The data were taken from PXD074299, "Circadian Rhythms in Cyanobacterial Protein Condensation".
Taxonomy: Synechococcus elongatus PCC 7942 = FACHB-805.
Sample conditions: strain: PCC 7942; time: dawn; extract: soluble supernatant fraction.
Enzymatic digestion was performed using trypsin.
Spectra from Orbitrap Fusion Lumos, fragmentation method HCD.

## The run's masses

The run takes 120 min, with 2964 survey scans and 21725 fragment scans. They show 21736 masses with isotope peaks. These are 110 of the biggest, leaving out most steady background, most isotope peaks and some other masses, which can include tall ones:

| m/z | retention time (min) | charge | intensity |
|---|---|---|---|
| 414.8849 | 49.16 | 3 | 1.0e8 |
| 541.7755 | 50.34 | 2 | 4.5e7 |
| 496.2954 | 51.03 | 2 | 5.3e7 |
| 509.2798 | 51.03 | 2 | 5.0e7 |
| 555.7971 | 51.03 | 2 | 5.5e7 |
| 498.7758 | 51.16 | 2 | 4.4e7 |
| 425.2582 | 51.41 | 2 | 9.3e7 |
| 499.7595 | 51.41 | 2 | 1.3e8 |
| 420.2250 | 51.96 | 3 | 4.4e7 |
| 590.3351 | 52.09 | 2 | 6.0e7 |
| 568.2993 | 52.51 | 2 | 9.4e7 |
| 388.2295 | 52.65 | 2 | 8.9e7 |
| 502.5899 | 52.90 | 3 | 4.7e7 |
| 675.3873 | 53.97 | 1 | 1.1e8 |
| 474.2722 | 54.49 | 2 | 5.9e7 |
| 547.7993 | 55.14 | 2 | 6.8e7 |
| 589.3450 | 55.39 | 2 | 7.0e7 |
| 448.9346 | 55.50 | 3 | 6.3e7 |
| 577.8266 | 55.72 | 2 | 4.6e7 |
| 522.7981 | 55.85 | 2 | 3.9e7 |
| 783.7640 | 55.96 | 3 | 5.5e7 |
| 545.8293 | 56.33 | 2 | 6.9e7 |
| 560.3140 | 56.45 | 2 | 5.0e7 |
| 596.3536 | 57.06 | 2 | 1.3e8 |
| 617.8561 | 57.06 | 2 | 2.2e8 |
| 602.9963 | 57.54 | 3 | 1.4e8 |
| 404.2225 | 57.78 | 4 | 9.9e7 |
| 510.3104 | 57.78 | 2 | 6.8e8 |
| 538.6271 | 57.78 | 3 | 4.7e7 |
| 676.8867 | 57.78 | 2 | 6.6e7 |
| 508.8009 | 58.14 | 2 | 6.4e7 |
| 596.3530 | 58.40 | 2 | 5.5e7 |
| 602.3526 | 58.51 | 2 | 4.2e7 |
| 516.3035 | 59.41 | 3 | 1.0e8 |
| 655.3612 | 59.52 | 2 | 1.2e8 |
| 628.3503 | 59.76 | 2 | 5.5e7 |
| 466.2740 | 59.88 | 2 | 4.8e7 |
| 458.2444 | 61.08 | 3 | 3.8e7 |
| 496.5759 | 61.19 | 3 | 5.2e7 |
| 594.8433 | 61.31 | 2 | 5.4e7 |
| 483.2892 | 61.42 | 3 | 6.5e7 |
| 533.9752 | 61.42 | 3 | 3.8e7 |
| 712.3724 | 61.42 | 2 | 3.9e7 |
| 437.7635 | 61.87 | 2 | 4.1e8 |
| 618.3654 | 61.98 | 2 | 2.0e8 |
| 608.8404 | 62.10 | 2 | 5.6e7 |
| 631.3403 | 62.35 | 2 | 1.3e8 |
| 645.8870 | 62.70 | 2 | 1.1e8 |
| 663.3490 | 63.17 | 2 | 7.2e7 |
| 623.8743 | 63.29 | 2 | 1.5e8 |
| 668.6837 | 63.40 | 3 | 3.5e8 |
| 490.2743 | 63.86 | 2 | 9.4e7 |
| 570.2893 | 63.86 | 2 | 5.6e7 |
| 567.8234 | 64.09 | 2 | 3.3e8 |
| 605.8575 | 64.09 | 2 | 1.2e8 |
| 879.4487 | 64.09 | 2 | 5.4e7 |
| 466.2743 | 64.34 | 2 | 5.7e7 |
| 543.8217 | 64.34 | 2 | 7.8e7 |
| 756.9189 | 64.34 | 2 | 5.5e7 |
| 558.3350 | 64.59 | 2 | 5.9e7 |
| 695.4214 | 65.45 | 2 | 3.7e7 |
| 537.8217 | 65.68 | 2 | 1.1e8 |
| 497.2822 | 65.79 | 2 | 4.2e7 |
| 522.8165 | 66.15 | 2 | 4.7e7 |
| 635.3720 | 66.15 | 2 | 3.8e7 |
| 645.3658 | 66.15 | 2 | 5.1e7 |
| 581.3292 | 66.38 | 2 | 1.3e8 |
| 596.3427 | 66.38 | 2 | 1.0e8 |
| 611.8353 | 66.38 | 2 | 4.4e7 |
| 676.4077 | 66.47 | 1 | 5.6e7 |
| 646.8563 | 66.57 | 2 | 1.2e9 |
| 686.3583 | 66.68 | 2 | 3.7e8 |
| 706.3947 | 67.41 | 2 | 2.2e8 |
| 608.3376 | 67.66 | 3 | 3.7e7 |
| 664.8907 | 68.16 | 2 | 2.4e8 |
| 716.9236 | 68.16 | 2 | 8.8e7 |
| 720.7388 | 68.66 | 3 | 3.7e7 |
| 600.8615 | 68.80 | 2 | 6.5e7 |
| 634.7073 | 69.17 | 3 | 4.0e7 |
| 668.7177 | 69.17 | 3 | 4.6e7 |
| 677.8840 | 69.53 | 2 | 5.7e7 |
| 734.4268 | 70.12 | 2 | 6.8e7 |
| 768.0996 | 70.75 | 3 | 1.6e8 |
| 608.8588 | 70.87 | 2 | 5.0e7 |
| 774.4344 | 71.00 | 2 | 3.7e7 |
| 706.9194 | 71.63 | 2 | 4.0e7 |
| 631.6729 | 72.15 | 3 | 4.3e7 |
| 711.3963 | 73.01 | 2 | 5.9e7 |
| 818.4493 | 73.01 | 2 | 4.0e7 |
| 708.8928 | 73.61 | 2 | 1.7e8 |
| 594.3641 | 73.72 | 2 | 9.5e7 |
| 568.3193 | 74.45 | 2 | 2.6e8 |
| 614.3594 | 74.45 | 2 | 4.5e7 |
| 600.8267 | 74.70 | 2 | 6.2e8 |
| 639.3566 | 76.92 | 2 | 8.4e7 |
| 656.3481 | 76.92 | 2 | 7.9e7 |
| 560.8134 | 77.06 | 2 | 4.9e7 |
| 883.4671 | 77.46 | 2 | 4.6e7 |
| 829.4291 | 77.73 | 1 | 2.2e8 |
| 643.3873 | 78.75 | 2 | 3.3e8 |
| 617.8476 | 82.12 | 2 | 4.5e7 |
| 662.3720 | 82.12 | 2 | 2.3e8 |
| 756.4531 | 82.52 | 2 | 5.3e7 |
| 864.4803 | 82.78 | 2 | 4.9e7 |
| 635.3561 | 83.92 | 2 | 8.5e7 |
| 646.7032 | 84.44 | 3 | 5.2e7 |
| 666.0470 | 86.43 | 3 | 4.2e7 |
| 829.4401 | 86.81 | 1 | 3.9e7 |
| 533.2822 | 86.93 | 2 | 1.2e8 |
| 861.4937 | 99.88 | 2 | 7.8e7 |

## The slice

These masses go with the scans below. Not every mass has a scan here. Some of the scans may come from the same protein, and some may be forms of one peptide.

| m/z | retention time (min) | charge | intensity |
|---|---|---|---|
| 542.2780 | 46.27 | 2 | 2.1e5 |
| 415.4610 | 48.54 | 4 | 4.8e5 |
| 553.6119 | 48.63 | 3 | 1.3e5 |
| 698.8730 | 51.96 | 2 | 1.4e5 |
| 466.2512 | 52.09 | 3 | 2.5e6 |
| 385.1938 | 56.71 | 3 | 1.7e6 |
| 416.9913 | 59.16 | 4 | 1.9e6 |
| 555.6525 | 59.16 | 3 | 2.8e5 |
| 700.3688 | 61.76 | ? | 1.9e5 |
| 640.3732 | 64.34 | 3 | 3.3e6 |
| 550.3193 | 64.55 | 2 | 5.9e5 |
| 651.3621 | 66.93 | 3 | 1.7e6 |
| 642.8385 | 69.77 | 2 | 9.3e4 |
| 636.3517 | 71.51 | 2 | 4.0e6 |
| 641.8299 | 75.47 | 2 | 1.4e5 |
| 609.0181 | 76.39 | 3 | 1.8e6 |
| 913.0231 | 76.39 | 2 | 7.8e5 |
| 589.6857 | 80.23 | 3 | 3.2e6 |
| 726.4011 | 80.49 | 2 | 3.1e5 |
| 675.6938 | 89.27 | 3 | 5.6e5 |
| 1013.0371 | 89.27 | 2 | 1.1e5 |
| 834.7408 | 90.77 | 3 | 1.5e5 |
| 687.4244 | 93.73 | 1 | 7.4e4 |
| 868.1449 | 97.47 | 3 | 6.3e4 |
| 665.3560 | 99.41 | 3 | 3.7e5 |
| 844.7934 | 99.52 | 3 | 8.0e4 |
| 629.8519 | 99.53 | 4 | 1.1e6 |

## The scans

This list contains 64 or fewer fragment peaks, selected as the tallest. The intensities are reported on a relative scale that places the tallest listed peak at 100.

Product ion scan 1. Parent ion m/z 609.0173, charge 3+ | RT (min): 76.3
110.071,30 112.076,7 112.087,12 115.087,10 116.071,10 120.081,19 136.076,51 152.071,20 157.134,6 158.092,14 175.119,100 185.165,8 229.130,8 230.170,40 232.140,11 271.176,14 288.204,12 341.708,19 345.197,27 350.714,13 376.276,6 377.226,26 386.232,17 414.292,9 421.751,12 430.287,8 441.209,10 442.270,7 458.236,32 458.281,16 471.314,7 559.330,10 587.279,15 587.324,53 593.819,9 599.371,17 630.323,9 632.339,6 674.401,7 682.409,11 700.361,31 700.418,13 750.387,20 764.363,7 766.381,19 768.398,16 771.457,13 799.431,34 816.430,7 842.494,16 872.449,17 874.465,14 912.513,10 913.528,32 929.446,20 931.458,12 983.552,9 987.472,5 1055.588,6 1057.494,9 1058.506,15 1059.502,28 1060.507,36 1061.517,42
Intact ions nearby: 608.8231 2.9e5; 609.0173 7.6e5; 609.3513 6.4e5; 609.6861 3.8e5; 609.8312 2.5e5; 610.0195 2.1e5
Assignments:
175.119 → y1
232.140 → y2
458.236 → y4
587.279 → y5
700.361 → y6
799.431 → y7
912.513 → y8
983.552 → y9
414.292 → b2
471.314 → b3
599.371 → b4
700.418 → b5
771.457 → b6
842.494 → b7
913.528 → b8
158.092 → y1-NH3
441.209 → y4-NH3
682.409 → b5-H2O
112.087 → immonium R-NH3
230.170 → tag ion
Candidate peptides:
* [TMT6plex]-AIGQTAAAIVLEPEGR - confident
From: mannose-1-phosphate guanylyltransferase (Synpcc7942_1608, Q31MT1)

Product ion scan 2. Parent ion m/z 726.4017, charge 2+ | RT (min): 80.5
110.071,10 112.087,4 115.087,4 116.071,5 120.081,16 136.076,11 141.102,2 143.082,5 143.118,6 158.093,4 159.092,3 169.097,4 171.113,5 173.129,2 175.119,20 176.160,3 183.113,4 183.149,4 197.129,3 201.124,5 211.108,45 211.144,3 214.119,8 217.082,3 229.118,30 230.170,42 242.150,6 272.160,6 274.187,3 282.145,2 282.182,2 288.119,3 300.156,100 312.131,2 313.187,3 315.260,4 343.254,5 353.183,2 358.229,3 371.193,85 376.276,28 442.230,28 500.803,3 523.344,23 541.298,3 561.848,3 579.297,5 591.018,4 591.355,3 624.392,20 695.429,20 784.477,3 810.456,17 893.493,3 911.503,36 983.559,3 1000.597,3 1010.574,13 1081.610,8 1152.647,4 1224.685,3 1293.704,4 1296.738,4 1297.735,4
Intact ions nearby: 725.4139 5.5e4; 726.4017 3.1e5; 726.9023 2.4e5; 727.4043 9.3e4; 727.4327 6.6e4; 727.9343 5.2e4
Assignments:
376.276 → y1
523.344 → y2
624.392 → y3
695.429 → y4
810.456 → y5
911.503 → y6
1010.574 → y7
1081.610 → y8
1152.647 → y9
229.118 → b2
300.156 → b3
371.193 → b4
442.230 → b5
541.298 → b6
893.493 → y6-H2O
211.108 → b2-H2O
282.145 → b3-H2O
353.183 → b4-H2O
201.124 → a2
272.160 → a3
115.087 → int AA-CO
143.082 → int AA
143.118 → int VA-CO
171.113 → int VA
214.119 → int AAA
217.082 → int TD
242.150 → int VAA
288.119 → int TDA
313.187 → int VAAA
120.081 → immonium F
230.170 → tag ion
Candidate peptides:
* [Acetyl]-SVAAAVTDATFK[TMT6plex] - confident
From: Thioredoxin 1 (trxA, P12243)

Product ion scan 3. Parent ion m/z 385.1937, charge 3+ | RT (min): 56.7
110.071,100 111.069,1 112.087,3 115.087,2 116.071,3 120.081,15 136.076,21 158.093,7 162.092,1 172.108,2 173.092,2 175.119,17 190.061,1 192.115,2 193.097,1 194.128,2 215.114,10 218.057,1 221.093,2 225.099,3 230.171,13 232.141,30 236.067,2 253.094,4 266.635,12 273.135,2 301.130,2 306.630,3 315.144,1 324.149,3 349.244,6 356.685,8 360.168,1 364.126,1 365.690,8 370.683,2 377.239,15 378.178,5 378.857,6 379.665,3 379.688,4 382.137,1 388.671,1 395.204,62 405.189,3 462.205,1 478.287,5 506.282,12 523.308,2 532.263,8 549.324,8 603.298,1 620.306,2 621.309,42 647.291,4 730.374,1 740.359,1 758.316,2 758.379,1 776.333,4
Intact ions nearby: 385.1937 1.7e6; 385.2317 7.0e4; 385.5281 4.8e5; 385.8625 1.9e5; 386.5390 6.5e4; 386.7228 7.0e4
Assignments:
175.119 → y1
232.141 → y2
395.204 → y3
532.263 → y4
266.635 → y4++
647.291 → y5
324.149 → y5++
776.333 → y6
388.671 → y6++
377.239 → b1
506.282 → b2
621.309 → b3
379.688 → b4++
158.093 → y1-NH3
215.114 → y2-NH3
378.178 → y3-NH3
315.144 → y5-H2O++
758.316 → y6-H2O
379.665 → y6-H2O++
603.298 → b3-H2O
740.359 → b4-H2O
370.683 → b4-H2O++
349.244 → a1
478.287 → a2
378.857 → precursor-H2O+++
193.097 → int YG-CO
221.093 → int YG
225.099 → int DH-CO
253.094 → int DH
273.135 → int HY-CO
301.130 → int HY
364.126 → int EDH-H2O
382.137 → int EDH
110.071 → immonium H
112.087 → immonium R-NH3
120.081 → immonium F
136.076 → immonium Y
230.171 → tag ion
Candidate peptides:
* [TMT6plex]-FEDHYGR at M+1 - confident
From: mannose-1-phosphate guanylyltransferase (Synpcc7942_1608, Q31MT1)

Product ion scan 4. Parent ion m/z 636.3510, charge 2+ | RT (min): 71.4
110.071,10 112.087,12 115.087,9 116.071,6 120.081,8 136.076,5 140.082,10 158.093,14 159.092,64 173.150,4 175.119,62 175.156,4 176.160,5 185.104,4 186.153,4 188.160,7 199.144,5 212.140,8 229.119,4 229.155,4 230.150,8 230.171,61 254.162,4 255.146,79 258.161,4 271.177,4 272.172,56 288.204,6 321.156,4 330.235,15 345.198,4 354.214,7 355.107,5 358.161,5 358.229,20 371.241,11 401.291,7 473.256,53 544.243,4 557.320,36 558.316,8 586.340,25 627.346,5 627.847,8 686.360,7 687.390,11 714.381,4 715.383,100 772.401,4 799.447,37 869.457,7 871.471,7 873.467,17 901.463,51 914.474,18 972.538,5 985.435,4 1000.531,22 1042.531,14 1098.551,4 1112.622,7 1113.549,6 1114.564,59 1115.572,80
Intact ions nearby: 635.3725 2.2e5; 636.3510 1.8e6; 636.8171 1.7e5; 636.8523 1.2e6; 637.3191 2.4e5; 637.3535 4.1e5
Assignments:
175.119 → y1
272.172 → y2
371.241 → y3
557.320 → y4
686.360 → y5
799.447 → y6
914.474 → y7
358.229 → b1
473.256 → b2
586.340 → b3
715.383 → b4
901.463 → b5
1000.531 → b6
158.093 → y1-NH3
254.162 → y2-H2O
255.146 → y2-NH3
354.214 → y3-NH3
330.235 → a1
687.390 → a4
873.467 → a5
972.538 → a6
627.346 → precursor-H2O++
229.119 → int DL
358.161 → int DLE
544.243 → int DLEW
112.087 → immonium R-NH3
159.092 → immonium W
230.171 → tag ion
558.316 → y4 iso1
Candidate peptides:
* [TMT6plex]-QDLEWVPR - confident
From: UDP-glucose 4-epimerase (Synpcc7942_1826, Q31M63)

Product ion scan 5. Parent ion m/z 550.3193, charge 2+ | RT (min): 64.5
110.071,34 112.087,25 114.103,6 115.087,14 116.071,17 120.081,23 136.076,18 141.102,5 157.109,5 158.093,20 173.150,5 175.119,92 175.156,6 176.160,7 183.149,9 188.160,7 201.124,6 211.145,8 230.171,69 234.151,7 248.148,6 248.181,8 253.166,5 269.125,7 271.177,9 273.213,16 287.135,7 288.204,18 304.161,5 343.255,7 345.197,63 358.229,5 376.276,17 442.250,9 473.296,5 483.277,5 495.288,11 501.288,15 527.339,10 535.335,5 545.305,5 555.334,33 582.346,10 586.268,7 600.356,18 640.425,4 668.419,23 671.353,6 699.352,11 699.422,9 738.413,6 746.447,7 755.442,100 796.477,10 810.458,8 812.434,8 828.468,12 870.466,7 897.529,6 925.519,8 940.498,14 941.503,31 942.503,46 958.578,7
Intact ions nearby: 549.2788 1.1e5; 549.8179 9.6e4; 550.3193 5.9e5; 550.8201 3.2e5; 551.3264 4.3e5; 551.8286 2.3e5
Assignments:
175.119 → y1
304.161 → y2
545.305 → y4
755.442 → y6
345.197 → b1
442.250 → b2
555.334 → b3
668.419 → b4
796.477 → b5
925.519 → b6
157.109 → y1-H2O
158.093 → y1-NH3
287.135 → y2-NH3
738.413 → y6-NH3
527.339 → a3
640.425 → a4
897.529 → a6
112.087 → immonium R-NH3
230.171 → tag ion
Candidate peptides:
* [TMT6plex]-DPLLQER - confident
From: Uncharacterized protein (Synpcc7942_1889, Q31M00)

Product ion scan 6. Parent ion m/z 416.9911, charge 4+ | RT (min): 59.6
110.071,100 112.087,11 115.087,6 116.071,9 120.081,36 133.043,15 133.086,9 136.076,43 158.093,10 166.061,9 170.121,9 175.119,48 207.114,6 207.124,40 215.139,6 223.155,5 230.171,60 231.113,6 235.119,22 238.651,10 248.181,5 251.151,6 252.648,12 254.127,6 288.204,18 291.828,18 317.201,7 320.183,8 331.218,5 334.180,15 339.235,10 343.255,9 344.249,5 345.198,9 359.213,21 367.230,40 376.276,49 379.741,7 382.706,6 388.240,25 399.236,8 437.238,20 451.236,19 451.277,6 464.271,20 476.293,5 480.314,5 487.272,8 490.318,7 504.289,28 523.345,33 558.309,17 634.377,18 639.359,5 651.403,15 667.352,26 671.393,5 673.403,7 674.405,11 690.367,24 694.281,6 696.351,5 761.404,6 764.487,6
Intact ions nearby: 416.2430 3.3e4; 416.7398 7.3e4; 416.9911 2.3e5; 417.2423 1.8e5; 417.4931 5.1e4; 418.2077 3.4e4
Assignments:
376.276 → y1
523.345 → y2
651.403 → y3
764.487 → y4
451.277 → y5++
367.230 → b1
504.289 → b2
252.648 → b2++
667.352 → b3
334.180 → b3++
382.706 → b4++
451.236 → b5++
634.377 → y3-NH3
339.235 → a1
476.293 → a2
639.359 → a3
207.124 → int PH-CO
223.155 → int HL-CO
235.119 → int PH
251.151 → int HL
110.071 → immonium H
120.081 → immonium F
136.076 → immonium Y
230.171 → tag ion
Candidate peptides:
* [TMT6plex]-HHYPHLQFK[TMT6plex] - confident
From: Porphobilinogen deaminase (hemC, Q31PM2)

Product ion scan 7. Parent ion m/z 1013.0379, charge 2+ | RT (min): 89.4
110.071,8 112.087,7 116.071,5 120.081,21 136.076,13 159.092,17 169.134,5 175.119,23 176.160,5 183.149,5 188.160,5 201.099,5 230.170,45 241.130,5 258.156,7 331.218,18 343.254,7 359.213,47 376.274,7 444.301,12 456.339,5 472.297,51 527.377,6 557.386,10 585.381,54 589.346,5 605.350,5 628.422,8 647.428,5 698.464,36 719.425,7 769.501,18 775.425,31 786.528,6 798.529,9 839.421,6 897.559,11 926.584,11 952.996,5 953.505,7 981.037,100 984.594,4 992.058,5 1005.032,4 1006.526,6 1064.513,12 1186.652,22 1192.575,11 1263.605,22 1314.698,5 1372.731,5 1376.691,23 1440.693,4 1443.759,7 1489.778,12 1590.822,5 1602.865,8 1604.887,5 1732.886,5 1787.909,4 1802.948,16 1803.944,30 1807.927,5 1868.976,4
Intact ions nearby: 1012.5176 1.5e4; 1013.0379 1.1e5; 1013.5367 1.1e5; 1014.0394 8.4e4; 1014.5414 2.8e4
Assignments:
175.119 → y1
839.421 → y6
1440.693 → y12
359.213 → b1
472.297 → b2
585.381 → b3
698.464 → b4
769.501 → b5
897.559 → b6
984.594 → b7
1186.652 → b9
1372.731 → b10
1443.759 → b11
1590.822 → b12
258.156 → y2-CH4SO
589.346 → y5-CH4SO
775.425 → y6-CH4SO
1064.513 → y9-CH4SO
1192.575 → y10-CH4SO
1263.605 → y11-CH4SO
1376.691 → y12-CH4SO
1489.778 → y13-CH4SO
1602.865 → y14-CH4SO
331.218 → a1
444.301 → a2
557.386 → a3
981.037 → precursor-CH4SO++
112.087 → immonium R-NH3
120.081 → immonium F
159.092 → immonium W
230.170 → tag ion
Candidate peptides:
* [TMT6plex]-ELLLAQSSDWAFIM[Oxidation]R - confident
From: Uncharacterized protein (Synpcc7942_1889, Q31M00)

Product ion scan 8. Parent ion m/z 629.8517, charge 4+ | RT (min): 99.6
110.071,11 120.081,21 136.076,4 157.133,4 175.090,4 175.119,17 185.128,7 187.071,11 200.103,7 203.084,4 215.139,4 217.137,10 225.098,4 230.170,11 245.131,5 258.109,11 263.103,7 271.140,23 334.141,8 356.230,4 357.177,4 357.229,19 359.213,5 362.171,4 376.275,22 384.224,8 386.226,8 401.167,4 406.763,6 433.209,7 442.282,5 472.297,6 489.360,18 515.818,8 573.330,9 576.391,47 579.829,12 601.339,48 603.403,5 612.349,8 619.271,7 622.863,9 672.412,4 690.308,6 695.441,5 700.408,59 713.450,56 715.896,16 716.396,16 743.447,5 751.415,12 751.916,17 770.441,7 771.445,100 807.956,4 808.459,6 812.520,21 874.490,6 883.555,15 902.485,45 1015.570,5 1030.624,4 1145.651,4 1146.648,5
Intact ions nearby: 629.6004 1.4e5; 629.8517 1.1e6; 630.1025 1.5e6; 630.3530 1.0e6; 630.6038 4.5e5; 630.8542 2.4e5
Assignments:
376.275 → y1
489.360 → y2
576.391 → y3
713.450 → y4
357.229 → y4++
812.520 → y5
406.763 → y5++
883.555 → y6
442.282 → y6++
1030.624 → y7
515.818 → y7++
1145.651 → y8
573.330 → y8++
622.863 → y9++
715.896 → y11++
751.415 → y12++
807.956 → y13++
359.213 → b1
472.297 → b2
601.339 → b3
700.408 → b4
771.445 → b5
902.485 → b6
1015.570 → b7
695.441 → y4-H2O
672.412 → a4
743.447 → a5
874.490 → a6
157.133 → int LA-CO
175.090 → int AM-CO
185.128 → int LA
187.071 → int GE
203.084 → int AM
217.137 → int ML-CO
225.098 → int HS
245.131 → int ML
258.109 → int AGE
263.103 → int DF
334.141 → int DFA
357.177 → int AGEV
362.171 → int VDF
401.167 → int GEVD
433.209 → int VDFA
110.071 → immonium H
120.081 → immonium F
230.170 → tag ion
716.396 → y11++ iso1
751.916 → y12++ iso1
808.459 → y13++ iso1
1146.648 → y8 iso1
Candidate peptides:
* [TMT6plex]-ELEVAMLAGEVDFAVHSLK[TMT6plex] - confident
From: Porphobilinogen deaminase (hemC, Q31PM2)

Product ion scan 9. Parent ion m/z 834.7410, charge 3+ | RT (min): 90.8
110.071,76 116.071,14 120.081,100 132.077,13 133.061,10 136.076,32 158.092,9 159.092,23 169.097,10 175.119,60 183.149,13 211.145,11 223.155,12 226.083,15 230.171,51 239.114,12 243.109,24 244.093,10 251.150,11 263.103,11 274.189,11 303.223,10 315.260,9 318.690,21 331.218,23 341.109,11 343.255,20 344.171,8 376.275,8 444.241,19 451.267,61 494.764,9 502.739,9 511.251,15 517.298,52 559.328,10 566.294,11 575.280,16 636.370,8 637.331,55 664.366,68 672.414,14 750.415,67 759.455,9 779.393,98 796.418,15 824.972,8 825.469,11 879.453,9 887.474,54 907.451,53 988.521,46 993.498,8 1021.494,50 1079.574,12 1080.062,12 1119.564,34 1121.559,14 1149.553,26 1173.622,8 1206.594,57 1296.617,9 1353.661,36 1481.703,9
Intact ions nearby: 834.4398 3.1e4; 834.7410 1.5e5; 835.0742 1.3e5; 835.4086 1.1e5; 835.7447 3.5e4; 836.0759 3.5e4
Assignments:
175.119 → y1
451.267 → y3
566.294 → y4
637.331 → y5
750.415 → y6
887.474 → y7
444.241 → y7++
988.521 → y8
494.764 → y8++
1119.564 → y9
1206.594 → y10
1353.661 → y11
331.218 → b1
517.298 → b2
664.366 → b3
779.393 → b4
907.451 → b5
1021.494 → b6
1149.553 → b7
1296.617 → b8
158.092 → y1-NH3
303.223 → a1
636.370 → a3
879.453 → a5
993.498 → a6
1121.559 → a7
223.155 → int HL-CO
239.114 → int TH
243.109 → int QN
244.093 → int DQ
251.150 → int HL
263.103 → int FD
110.071 → immonium H
120.081 → immonium F
136.076 → immonium Y
159.092 → immonium W
230.171 → tag ion
Candidate peptides:
* [TMT6plex]-TWFDQNQFSMTHLADYLR - confident
From: Uncharacterized protein (Synpcc7942_1889, Q31M00)

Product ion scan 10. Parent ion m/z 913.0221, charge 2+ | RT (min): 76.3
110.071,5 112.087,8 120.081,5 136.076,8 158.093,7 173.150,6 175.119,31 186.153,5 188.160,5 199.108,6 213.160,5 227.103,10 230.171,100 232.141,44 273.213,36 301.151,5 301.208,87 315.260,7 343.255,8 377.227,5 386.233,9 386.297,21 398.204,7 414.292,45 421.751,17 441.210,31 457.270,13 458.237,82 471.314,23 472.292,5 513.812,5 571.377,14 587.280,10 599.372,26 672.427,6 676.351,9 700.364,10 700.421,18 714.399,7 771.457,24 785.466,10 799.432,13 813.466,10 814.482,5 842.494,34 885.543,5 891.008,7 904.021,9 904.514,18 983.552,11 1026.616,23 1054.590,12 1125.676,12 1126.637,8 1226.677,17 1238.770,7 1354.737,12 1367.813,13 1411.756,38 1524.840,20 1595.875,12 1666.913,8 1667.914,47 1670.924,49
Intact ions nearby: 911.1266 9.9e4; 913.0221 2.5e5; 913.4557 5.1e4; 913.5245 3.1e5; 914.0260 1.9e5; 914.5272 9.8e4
Same neutral mass as scan 1, in a different charge state and at about the same time. Shared peaks include scan 1's b7, y1, y2, y4, y5, y6, y7 and y9.
Assignments:
175.119 → y1
232.141 → y2
458.237 → y4
587.280 → y5
700.364 → y6
799.432 → y7
983.552 → y9
1054.590 → y10
1226.677 → y12
1354.737 → y13
1411.756 → y14
1524.840 → y15
301.208 → b1
414.292 → b2
471.314 → b3
599.372 → b4
700.421 → b5
771.457 → b6
842.494 → b7
1026.616 → b9
1125.676 → b10
1238.770 → b11
1367.813 → b12
158.093 → y1-NH3
441.210 → y4-NH3
273.213 → a1
386.297 → a2
571.377 → a4
672.427 → a5
904.021 → precursor-H2O++
904.514 → precursor-NH3++
199.108 → int EP-CO
213.160 → int IV
227.103 → int EP
301.151 → int QTA
112.087 → immonium R-NH3
230.171 → tag ion
Candidate peptides:
* [TMT6plex]-AIGQTAAAIVLEPEGR - confident
From: mannose-1-phosphate guanylyltransferase (Synpcc7942_1608, Q31MT1)

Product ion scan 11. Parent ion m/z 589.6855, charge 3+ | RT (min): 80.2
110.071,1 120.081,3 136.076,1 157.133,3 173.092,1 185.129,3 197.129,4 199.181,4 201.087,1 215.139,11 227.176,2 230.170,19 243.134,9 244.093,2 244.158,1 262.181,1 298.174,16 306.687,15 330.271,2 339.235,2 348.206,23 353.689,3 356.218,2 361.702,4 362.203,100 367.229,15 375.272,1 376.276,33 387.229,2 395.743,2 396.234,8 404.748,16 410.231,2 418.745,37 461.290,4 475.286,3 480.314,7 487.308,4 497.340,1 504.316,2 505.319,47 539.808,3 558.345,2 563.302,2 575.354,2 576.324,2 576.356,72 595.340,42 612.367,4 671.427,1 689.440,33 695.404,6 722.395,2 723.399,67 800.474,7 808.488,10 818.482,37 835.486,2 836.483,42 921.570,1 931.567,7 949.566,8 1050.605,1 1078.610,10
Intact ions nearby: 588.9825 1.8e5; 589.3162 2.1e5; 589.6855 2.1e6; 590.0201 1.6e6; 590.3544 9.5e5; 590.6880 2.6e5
Assignments:
376.276 → y1
505.319 → y2
576.356 → y3
689.440 → y4
818.482 → y5
931.567 → y6
367.229 → b1
480.314 → b2
595.340 → b3
298.174 → b3++
723.399 → b4
362.203 → b4++
836.483 → b5
418.745 → b5++
949.566 → b6
475.286 → b6++
1078.610 → b7
539.808 → b7++
487.308 → y2-H2O
244.158 → y2-H2O++
558.345 → y3-H2O
671.427 → y4-H2O
800.474 → y5-H2O
353.689 → b4-NH3++
410.231 → b5-NH3++
339.235 → a1
695.404 → a4
808.488 → a5
921.570 → a6
1050.605 → a7
157.133 → int LA-CO
173.092 → int AE-CO
185.129 → int LA
199.181 → int LI-CO
201.087 → int AE
215.139 → int IE-CO
227.176 → int LI
243.134 → int IE
244.093 → int DQ
356.218 → int LIE
110.071 → immonium H
230.170 → tag ion
Candidate peptides:
* [TMT6plex]-HLDQLIELAEK[TMT6plex] - confident
From: Uncharacterized protein (Synpcc7942_1889, Q31M00)

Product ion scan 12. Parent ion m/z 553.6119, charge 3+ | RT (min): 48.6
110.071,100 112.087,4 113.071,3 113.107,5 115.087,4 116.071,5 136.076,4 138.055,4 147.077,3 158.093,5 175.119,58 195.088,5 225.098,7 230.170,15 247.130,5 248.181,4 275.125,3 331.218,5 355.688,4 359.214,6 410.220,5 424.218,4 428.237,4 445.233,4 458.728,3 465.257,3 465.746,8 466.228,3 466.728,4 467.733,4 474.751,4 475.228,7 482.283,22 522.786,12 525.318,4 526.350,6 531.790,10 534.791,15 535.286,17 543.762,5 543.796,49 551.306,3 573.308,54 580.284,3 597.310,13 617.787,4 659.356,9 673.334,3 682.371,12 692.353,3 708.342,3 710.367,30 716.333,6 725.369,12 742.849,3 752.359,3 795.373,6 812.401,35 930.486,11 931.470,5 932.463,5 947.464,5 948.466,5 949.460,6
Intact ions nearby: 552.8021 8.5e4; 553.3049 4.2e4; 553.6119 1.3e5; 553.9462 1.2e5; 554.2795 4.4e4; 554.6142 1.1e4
Assignments:
175.119 → y1
482.283 → y4
597.310 → y5
725.369 → y6
812.401 → y7
949.460 → y8
543.762 → y9++
359.214 → b1
573.308 → b3
710.367 → b4
355.688 → b4++
424.218 → b5++
467.733 → b6++
617.787 → b9++
158.093 → y1-NH3
465.257 → y4-NH3
580.284 → y5-NH3
708.342 → y6-NH3
795.373 → y7-NH3
466.228 → y8-H2O++
692.353 → b4-H2O
458.728 → b6-H2O++
331.218 → a1
682.371 → a4
195.088 → int GH
225.098 → int HS
247.130 → int HH-CO
275.125 → int HH
110.071 → immonium H
112.087 → immonium R-NH3
230.170 → tag ion
466.728 → y8-H2O++ iso1
Candidate peptides:
* [TMT6plex]-EVDHHSQN[Deamidated]GHLR - confident
From: Uncharacterized protein (Synpcc7942_1889, Q31M00)

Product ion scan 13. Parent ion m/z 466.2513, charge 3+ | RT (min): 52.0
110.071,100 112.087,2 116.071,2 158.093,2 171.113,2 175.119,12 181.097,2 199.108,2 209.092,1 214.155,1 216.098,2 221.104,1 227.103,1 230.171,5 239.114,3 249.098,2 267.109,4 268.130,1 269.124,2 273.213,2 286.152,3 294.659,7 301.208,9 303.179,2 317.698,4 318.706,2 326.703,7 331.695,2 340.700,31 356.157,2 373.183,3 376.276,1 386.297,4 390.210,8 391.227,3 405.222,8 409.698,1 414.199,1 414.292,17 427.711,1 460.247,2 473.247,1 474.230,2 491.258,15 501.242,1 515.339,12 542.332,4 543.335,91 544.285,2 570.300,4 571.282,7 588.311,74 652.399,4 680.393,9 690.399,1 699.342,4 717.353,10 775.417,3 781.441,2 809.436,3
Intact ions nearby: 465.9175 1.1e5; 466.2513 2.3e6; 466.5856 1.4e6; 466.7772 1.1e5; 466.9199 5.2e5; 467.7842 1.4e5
Assignments:
175.119 → y1
303.179 → y2
390.210 → y3
491.258 → y4
588.311 → y5
294.659 → y5++
717.353 → y6
427.711 → y7++
301.208 → b1
414.292 → b2
543.335 → b3
680.393 → b4
340.700 → b4++
809.436 → b5
405.222 → b5++
158.093 → y1-NH3
286.152 → y2-NH3
373.183 → y3-NH3
473.247 → y4-H2O
474.230 → y4-NH3
570.300 → y5-H2O
571.282 → y5-NH3
699.342 → y6-H2O
331.695 → b4-H2O++
273.213 → a1
386.297 → a2
515.339 → a3
652.399 → a4
781.441 → a5
460.247 → precursor-H2O+++
171.113 → int PT-CO
181.097 → int PT-H2O
199.108 → int PT
209.092 → int EP-H2O
216.098 → int SQ
227.103 → int EP
239.114 → int EH-CO
249.098 → int EH-H2O
267.109 → int EH
414.199 → int PTSQ
110.071 → immonium H
112.087 → immonium R-NH3
230.171 → tag ion
Candidate peptides:
* [TMT6plex]-ALEHEPTSQR - confident
From: Porphobilinogen deaminase (hemC, Q31PM2)

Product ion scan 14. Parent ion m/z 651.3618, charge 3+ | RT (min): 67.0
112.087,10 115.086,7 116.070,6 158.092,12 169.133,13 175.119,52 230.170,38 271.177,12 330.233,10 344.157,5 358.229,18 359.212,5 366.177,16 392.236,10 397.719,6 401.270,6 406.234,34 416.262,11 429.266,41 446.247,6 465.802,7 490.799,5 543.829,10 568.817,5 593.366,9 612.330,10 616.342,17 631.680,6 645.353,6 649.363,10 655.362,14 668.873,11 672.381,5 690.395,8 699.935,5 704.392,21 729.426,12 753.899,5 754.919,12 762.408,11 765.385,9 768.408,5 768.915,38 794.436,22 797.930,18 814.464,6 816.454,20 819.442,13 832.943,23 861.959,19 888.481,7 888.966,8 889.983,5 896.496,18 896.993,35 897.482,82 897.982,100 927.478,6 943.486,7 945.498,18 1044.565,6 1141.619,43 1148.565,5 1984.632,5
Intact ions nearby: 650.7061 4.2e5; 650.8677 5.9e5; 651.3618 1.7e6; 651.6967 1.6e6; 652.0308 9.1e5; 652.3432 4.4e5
Assignments:
175.119 → y1
416.262 → y3
616.342 → y5
729.426 → y6
816.454 → y7
945.498 → y8
1044.565 → y9
1141.619 → y10
649.363 → y11++
762.408 → y13++
797.930 → y14++
358.229 → b1
429.266 → b2
655.362 → b4
406.234 → b5++
568.817 → b8++
612.330 → b9++
668.873 → b10++
704.392 → b11++
768.915 → b12++
832.943 → b13++
158.092 → y1-NH3
271.177 → y2-NH3
927.478 → y8-H2O
753.899 → y13-NH3++
794.436 → b5-NH3
397.719 → b5-NH3++
446.247 → b6-NH3++
330.233 → a1
401.270 → a2
645.353 → precursor-H2O+++
112.087 → immonium R-NH3
230.170 → tag ion
Candidate peptides:
* [TMT6plex]-QAPERPVESLAEQLR - confident
From: Protein serine/threonine phosphatase (Synpcc7942_1130, Q31P59)

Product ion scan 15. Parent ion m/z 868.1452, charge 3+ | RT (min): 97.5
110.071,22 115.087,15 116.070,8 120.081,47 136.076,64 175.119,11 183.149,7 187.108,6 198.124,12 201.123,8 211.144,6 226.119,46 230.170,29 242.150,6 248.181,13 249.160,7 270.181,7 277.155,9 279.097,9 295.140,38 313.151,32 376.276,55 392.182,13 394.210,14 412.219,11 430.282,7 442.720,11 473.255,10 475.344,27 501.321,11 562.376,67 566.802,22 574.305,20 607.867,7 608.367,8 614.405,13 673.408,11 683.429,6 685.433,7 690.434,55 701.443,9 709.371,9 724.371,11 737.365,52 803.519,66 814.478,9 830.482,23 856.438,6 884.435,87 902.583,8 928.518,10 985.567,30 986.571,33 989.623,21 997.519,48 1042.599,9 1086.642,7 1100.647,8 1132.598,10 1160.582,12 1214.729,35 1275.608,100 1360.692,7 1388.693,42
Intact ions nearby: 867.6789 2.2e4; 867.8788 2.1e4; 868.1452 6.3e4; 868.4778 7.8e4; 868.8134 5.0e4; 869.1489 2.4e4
Assignments:
376.276 → y1
475.344 → y2
562.376 → y3
690.434 → y4
803.519 → y5
902.583 → y6
989.623 → y7
1214.729 → y9
607.867 → y9++
473.255 → b2
574.305 → b3
737.365 → b4
884.435 → b5
997.519 → b6
1160.582 → b7
1275.608 → b8
1388.693 → b9
673.408 → y4-NH3
1100.647 → y8-NH3
709.371 → a4
856.438 → a5
1132.598 → a7
1360.692 → a9
183.149 → int LP-CO
187.108 → int SV
198.124 → int PQ-CO
211.144 → int LP
226.119 → int PQ
242.150 → int LQ
249.160 → int LY-CO
277.155 → int LY
279.097 → int YD
295.140 → int PQS-H2O
313.151 → int PQS
392.182 → int LYD
412.219 → int PQSV
120.081 → immonium F
136.076 → immonium Y
230.170 → tag ion
608.367 → y9++ iso1
Candidate peptides:
* [TMT6plex]-DQTYFLYDLPQSVLQSVK[TMT6plex] - confident
From: tRNA-specific 2-thiouridylase MnmA (mnmA, Q31N30)

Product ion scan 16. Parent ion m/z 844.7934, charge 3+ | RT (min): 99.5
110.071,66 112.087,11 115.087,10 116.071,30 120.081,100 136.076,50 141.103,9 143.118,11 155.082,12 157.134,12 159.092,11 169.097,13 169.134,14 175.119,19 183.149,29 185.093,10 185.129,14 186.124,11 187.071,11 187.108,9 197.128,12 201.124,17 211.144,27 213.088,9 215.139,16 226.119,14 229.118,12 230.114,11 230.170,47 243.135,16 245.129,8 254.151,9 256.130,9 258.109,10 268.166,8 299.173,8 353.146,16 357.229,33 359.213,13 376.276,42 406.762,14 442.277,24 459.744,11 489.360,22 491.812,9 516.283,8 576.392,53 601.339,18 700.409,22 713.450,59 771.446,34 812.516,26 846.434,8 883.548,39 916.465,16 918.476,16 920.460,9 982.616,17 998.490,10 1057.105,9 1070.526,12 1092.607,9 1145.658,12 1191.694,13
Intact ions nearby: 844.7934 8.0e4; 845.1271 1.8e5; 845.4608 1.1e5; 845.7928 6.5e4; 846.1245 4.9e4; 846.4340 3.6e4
Relative to scan 8, the neutral mass is about 15.98 Da heavier. Recurring here: scan 8's y3, y4, y4++, y5, y5++, y6, y6++ and y8. Moved by the same mass: that scan's b6 to 918.476.
Assignments:
376.276 → y1
489.360 → y2
576.392 → y3
713.450 → y4
357.229 → y4++
812.516 → y5
406.762 → y5++
883.548 → y6
442.277 → y6++
1145.658 → y8
359.213 → b1
601.339 → b3
700.409 → b4
771.446 → b5
918.476 → b6
157.134 → int LA-CO
185.129 → int LA
187.071 → int GE
201.124 → int SL
215.139 → int LE-CO
229.118 → int EV
243.135 → int LE
258.109 → int AGE
110.071 → immonium H
120.081 → immonium F
230.170 → tag ion
Candidate peptides:
* [TMT6plex]-ELEVAM[Oxidation]LAGEVDFAVHSLK[TMT6plex] - fairly confident
From: Porphobilinogen deaminase (hemC, Q31PM2)

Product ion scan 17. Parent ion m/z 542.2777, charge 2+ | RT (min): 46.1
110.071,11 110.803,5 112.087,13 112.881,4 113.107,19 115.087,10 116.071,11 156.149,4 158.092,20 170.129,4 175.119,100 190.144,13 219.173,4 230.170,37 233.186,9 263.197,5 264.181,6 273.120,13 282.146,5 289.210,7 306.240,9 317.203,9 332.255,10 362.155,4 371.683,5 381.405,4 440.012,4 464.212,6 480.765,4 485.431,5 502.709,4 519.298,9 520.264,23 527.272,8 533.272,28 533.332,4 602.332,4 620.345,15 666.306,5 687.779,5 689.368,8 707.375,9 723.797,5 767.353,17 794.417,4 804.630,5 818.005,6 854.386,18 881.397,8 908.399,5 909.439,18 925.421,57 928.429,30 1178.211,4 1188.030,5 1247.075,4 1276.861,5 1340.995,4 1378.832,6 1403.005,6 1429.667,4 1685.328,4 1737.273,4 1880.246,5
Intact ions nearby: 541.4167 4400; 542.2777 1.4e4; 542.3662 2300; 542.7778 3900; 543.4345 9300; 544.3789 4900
Assignments:
175.119 → y1
464.212 → y4
666.306 → y6
767.353 → y7
317.203 → b1
519.298 → b3
620.345 → b4
707.375 → b5
794.417 → b6
909.439 → b7
158.092 → y1-NH3
273.120 → y2-NH3
602.332 → b4-H2O
689.368 → b5-H2O
289.210 → a1
533.272 → precursor-H2O++
112.087 → immonium R-NH3
230.170 → tag ion
Candidate peptides:
* [TMT6plex]-STTTSSDR - fairly confident
From: DUF4349 domain-containing protein (Synpcc7942_2241, Q31KZ8)

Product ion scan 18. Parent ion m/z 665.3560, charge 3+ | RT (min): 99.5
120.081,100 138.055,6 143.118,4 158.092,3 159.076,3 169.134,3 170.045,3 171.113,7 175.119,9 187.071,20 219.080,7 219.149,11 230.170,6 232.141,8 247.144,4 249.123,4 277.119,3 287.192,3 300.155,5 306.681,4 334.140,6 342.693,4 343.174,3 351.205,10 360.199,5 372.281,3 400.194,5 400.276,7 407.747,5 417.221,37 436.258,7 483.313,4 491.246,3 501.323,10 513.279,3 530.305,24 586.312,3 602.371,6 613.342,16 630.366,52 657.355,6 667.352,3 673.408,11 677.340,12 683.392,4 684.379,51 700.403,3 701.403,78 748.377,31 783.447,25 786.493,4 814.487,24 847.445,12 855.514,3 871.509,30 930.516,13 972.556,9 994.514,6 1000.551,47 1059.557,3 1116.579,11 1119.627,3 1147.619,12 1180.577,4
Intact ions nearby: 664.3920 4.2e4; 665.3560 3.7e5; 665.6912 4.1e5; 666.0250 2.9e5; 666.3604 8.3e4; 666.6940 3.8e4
Assignments:
175.119 → y1
232.141 → y2
360.199 → y3
417.221 → y4
530.305 → y5
677.340 → y6
748.377 → y7
847.445 → y8
994.514 → y9
1180.577 → y11
287.192 → b1
400.276 → b2
501.323 → b3
630.366 → b4
701.403 → b5
814.487 → b6
871.509 → b7
1000.551 → b8
1147.619 → b9
158.092 → y1-NH3
343.174 → y3-NH3
400.194 → y4-NH3
513.279 → y5-NH3
613.342 → y6-CH4SO
684.379 → y7-CH4SO
783.447 → y8-CH4SO
930.516 → y9-CH4SO
1059.557 → y10-CH4SO
1116.579 → y11-CH4SO
483.313 → b3-H2O
683.392 → b5-H2O
372.281 → a2
602.371 → a4
673.408 → a5
786.493 → a6
972.556 → a8
1119.627 → a9
143.118 → int LG-CO
159.076 → int GE-CO
171.113 → int LG
187.071 → int GE
219.080 → int AM[Oxidation]
219.149 → int FV-CO
247.144 → int FV
249.123 → int EF-CO
277.119 → int EF
300.155 → int LGE
334.140 → int GEF
120.081 → immonium F
230.170 → tag ion
Candidate peptides:
* [TMT6plex]-GLTEALGEFVAM[Oxidation]IGQGR - confident
From: Uncharacterized protein SED0012 (SED0012, Q8KPU6)

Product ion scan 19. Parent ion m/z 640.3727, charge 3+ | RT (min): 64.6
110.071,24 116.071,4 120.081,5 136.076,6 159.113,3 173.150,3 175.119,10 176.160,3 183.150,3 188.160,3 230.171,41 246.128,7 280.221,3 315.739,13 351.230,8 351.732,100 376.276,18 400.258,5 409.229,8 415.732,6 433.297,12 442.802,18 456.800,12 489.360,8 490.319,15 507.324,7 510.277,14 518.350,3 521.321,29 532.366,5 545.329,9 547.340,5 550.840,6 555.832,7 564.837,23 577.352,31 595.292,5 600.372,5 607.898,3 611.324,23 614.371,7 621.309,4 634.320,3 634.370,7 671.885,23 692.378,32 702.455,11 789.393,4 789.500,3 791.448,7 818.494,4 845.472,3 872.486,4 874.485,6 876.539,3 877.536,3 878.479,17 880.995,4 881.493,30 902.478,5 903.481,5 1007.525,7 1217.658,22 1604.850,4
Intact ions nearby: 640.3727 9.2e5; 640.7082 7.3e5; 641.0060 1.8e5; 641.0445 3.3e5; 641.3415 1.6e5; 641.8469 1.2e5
Assignments:
376.276 → y1
433.297 → y2
490.319 → y3
577.352 → y4
692.378 → y5
791.448 → y6
878.479 → y7
1007.525 → y8
1217.658 → y10
702.455 → b2
351.732 → b2++
400.258 → b3++
456.800 → b4++
521.321 → b5++
564.837 → b6++
614.371 → b7++
671.885 → b8++
555.832 → b6-H2O++
634.370 → precursor-H2O+++
230.171 → tag ion
Candidate peptides:
* [TMT6plex]-K[TMT6plex]DPLESVDSGGK[TMT6plex] - confident
From: Mg-protoporphyrin IX chelatase (Synpcc7942_0583, Q31QQ4)

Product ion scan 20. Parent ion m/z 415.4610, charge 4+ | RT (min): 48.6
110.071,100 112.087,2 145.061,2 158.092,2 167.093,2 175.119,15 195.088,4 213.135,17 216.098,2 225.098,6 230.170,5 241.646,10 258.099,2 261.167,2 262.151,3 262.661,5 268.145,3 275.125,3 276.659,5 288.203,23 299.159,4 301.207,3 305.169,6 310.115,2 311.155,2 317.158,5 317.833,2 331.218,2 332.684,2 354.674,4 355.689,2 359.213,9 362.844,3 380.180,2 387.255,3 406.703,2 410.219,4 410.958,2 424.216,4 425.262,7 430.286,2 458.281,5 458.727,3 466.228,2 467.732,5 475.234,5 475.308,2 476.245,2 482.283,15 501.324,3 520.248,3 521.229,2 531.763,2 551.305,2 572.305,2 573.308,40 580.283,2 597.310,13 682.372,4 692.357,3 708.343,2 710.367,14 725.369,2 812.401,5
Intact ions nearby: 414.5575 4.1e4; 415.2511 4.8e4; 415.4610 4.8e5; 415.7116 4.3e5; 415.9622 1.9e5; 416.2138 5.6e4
Same neutral mass as scan 12, in a different charge state and at about the same time. The peaks in common include that scan's b4++, b5++, b6++, y1, y4, y5, y6 and y7.
Assignments:
175.119 → y1
288.203 → y2
425.262 → y3
213.135 → y3++
482.283 → y4
241.646 → y4++
597.310 → y5
299.159 → y5++
725.369 → y6
812.401 → y7
406.703 → y7++
475.234 → y8++
317.158 → y8+++
362.844 → y9+++
359.213 → b1
458.281 → b2
573.308 → b3
710.367 → b4
355.689 → b4++
424.216 → b5++
467.732 → b6++
531.763 → b7++
158.092 → y1-NH3
580.283 → y5-NH3
708.343 → y6-NH3
354.674 → y6-NH3++
466.228 → y8-H2O++
692.357 → b4-H2O
458.727 → b6-H2O++
331.218 → a1
430.286 → a2
682.372 → a4
410.958 → precursor-H2O++++
167.093 → int GH-CO
195.088 → int GH
216.098 → int SQ
225.098 → int HS
275.125 → int HH
310.115 → int N[Deamidated]GH
110.071 → immonium H
112.087 → immonium R-NH3
230.170 → tag ion
Candidate peptides:
* [TMT6plex]-EVDHHSQN[Deamidated]GHLR - confident
From: Uncharacterized protein (Synpcc7942_1889, Q31M00)

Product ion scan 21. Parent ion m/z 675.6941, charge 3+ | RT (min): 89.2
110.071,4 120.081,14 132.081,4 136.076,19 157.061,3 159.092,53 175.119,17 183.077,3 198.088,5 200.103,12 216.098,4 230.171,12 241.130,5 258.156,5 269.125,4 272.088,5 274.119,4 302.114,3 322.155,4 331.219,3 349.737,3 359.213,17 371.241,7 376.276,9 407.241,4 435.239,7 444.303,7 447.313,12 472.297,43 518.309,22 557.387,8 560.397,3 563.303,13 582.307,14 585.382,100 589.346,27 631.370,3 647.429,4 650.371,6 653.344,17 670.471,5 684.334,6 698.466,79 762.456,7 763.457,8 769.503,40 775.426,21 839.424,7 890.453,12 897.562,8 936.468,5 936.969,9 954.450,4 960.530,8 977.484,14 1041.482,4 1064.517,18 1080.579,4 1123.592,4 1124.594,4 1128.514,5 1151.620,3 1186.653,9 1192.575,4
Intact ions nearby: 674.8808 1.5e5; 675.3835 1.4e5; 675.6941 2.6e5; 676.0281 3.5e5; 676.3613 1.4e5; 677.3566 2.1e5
The same neutral mass as scan 7, in a different charge state and at about the same time. The peaks in common include scan 7's b2, b3, b4, b5, b6, b9, y1 and y6.
Assignments:
175.119 → y1
322.155 → y2
435.239 → y3
582.307 → y4
653.344 → y5
839.424 → y6
954.450 → y7
1041.482 → y8
1128.514 → y9
359.213 → b1
472.297 → b2
585.382 → b3
698.466 → b4
769.503 → b5
897.562 → b6
1186.653 → b9
258.156 → y2-CH4SO
371.241 → y3-CH4SO
518.309 → y4-CH4SO
589.346 → y5-CH4SO
775.426 → y6-CH4SO
890.453 → y7-CH4SO
977.484 → y8-CH4SO
1064.517 → y9-CH4SO
1192.575 → y10-CH4SO
331.219 → a1
444.303 → a2
557.387 → a3
670.471 → a4
198.088 → int QS-H2O
200.103 → int AQ
216.098 → int QS
274.119 → int DW-CO
302.114 → int DW
120.081 → immonium F
159.092 → immonium W
230.171 → tag ion
Candidate peptides:
* [TMT6plex]-ELLLAQSSDWAFIM[Oxidation]R - confident
From: Uncharacterized protein (Synpcc7942_1889, Q31M00)

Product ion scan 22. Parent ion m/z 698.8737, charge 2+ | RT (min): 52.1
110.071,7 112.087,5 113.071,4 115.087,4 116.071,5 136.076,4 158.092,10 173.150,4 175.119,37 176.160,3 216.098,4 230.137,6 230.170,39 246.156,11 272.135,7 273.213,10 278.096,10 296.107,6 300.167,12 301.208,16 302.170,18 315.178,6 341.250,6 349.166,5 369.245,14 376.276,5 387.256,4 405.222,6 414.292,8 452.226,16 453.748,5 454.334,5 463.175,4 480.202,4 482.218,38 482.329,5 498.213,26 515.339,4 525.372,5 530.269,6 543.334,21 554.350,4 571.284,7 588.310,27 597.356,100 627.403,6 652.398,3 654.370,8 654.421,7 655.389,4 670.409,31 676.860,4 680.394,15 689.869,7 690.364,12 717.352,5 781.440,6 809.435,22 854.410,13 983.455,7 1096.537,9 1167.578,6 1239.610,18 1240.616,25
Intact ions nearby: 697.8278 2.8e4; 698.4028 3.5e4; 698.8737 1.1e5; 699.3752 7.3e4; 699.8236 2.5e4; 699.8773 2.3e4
The same neutral mass as scan 13, in a different charge state and at about the same time. Recurring here: scan 13's b2, b3, b4, b5, b5++, y1, y5 and y6.
Assignments:
175.119 → y1
588.310 → y5
717.352 → y6
854.410 → y7
983.455 → y8
1096.537 → y9
301.208 → b1
414.292 → b2
543.334 → b3
680.394 → b4
809.435 → b5
405.222 → b5++
453.748 → b6++
158.092 → y1-NH3
571.284 → y5-NH3
273.213 → a1
515.339 → a3
652.398 → a4
781.440 → a5
689.869 → precursor-H2O++
690.364 → precursor-NH3++
110.071 → immonium H
112.087 → immonium R-NH3
230.170 → tag ion
Candidate peptides:
* [TMT6plex]-ALEHEPTSQR - confident
From: Porphobilinogen deaminase (hemC, Q31PM2)

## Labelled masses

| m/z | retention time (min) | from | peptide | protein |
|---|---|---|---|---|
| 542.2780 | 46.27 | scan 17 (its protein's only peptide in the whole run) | [TMT6plex]-STTTSSDR | DUF4349 domain-containing protein (Q31KZ8) (rests on one peptide) |
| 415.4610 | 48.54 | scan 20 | [TMT6plex]-EVDHHSQN[Deamidated]GHLR | Uncharacterized protein (Q31M00) |
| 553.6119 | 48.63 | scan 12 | [TMT6plex]-EVDHHSQN[Deamidated]GHLR | Uncharacterized protein (Q31M00) |
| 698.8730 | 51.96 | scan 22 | [TMT6plex]-ALEHEPTSQR | hemC |
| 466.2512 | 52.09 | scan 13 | [TMT6plex]-ALEHEPTSQR | hemC |
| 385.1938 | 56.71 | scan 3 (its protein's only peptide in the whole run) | [TMT6plex]-FEDHYGR at M+1 | mannose-1-phosphate guanylyltransferase (Q31MT1) (rests on one peptide) |
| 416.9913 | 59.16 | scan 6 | [TMT6plex]-HHYPHLQFK[TMT6plex] | hemC |
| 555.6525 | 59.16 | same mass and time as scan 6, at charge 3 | [TMT6plex]-HHYPHLQFK[TMT6plex] | hemC |
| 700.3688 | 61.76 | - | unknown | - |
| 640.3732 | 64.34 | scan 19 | [TMT6plex]-K[TMT6plex]DPLESVDSGGK[TMT6plex] | Mg-protoporphyrin IX chelatase (Q31QQ4) |
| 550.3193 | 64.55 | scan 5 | [TMT6plex]-DPLLQER | Uncharacterized protein (Q31M00) |
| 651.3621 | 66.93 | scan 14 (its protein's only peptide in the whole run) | [TMT6plex]-QAPERPVESLAEQLR | Protein serine/threonine phosphatase (Q31P59) (rests on one peptide) |
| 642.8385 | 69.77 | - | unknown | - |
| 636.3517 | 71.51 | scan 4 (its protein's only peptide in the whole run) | [TMT6plex]-QDLEWVPR | UDP-glucose 4-epimerase (Q31M63) (rests on one peptide) |
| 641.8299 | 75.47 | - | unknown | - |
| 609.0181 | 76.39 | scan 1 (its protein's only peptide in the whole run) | [TMT6plex]-AIGQTAAAIVLEPEGR | mannose-1-phosphate guanylyltransferase (Q31MT1) (rests on one peptide) |
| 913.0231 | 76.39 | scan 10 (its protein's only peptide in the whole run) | [TMT6plex]-AIGQTAAAIVLEPEGR | mannose-1-phosphate guanylyltransferase (Q31MT1) (rests on one peptide) |
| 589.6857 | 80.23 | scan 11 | [TMT6plex]-HLDQLIELAEK[TMT6plex] | Uncharacterized protein (Q31M00) |
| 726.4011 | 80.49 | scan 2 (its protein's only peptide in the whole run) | [Acetyl]-SVAAAVTDATFK[TMT6plex] | trxA (rests on one peptide) |
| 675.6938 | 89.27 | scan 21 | [TMT6plex]-ELLLAQSSDWAFIM[Oxidation]R | Uncharacterized protein (Q31M00) |
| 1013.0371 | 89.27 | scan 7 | [TMT6plex]-ELLLAQSSDWAFIM[Oxidation]R | Uncharacterized protein (Q31M00) |
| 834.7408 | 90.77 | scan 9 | [TMT6plex]-TWFDQNQFSMTHLADYLR | Uncharacterized protein (Q31M00) |
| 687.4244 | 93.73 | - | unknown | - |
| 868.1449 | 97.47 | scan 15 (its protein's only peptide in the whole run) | [TMT6plex]-DQTYFLYDLPQSVLQSVK[TMT6plex] | mnmA (rests on one peptide) |
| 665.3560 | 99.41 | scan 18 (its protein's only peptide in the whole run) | [TMT6plex]-GLTEALGEFVAM[Oxidation]IGQGR | Uncharacterized protein SED0012 (Q8KPU6) (rests on one peptide) |
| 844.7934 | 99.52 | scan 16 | [TMT6plex]-ELEVAM[Oxidation]LAGEVDFAVHSLK[TMT6plex] | hemC |
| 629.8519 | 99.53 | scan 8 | [TMT6plex]-ELEVAMLAGEVDFAVHSLK[TMT6plex] | hemC |

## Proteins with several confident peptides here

- Scans 1, 3 and 10: 2 peptides of mannose-1-phosphate guanylyltransferase (Synpcc7942_1608, Q31MT1). These scans cover residues 71-86 and 462-468 of its 469 residues.
- Scans 5, 7, 9, 11, 12, 20 and 21: 5 peptides of Uncharacterized protein (Synpcc7942_1889, Q31M00). These scans cover residues 72-78, 82-104, 375-392 and 458-472 of its 531 residues.
- Scans 6, 8, 13, 16 and 22: 3 peptides of Porphobilinogen deaminase (hemC, Q31PM2). These scans cover residues 68-86, 144-152 and 224-233 of its 320 residues.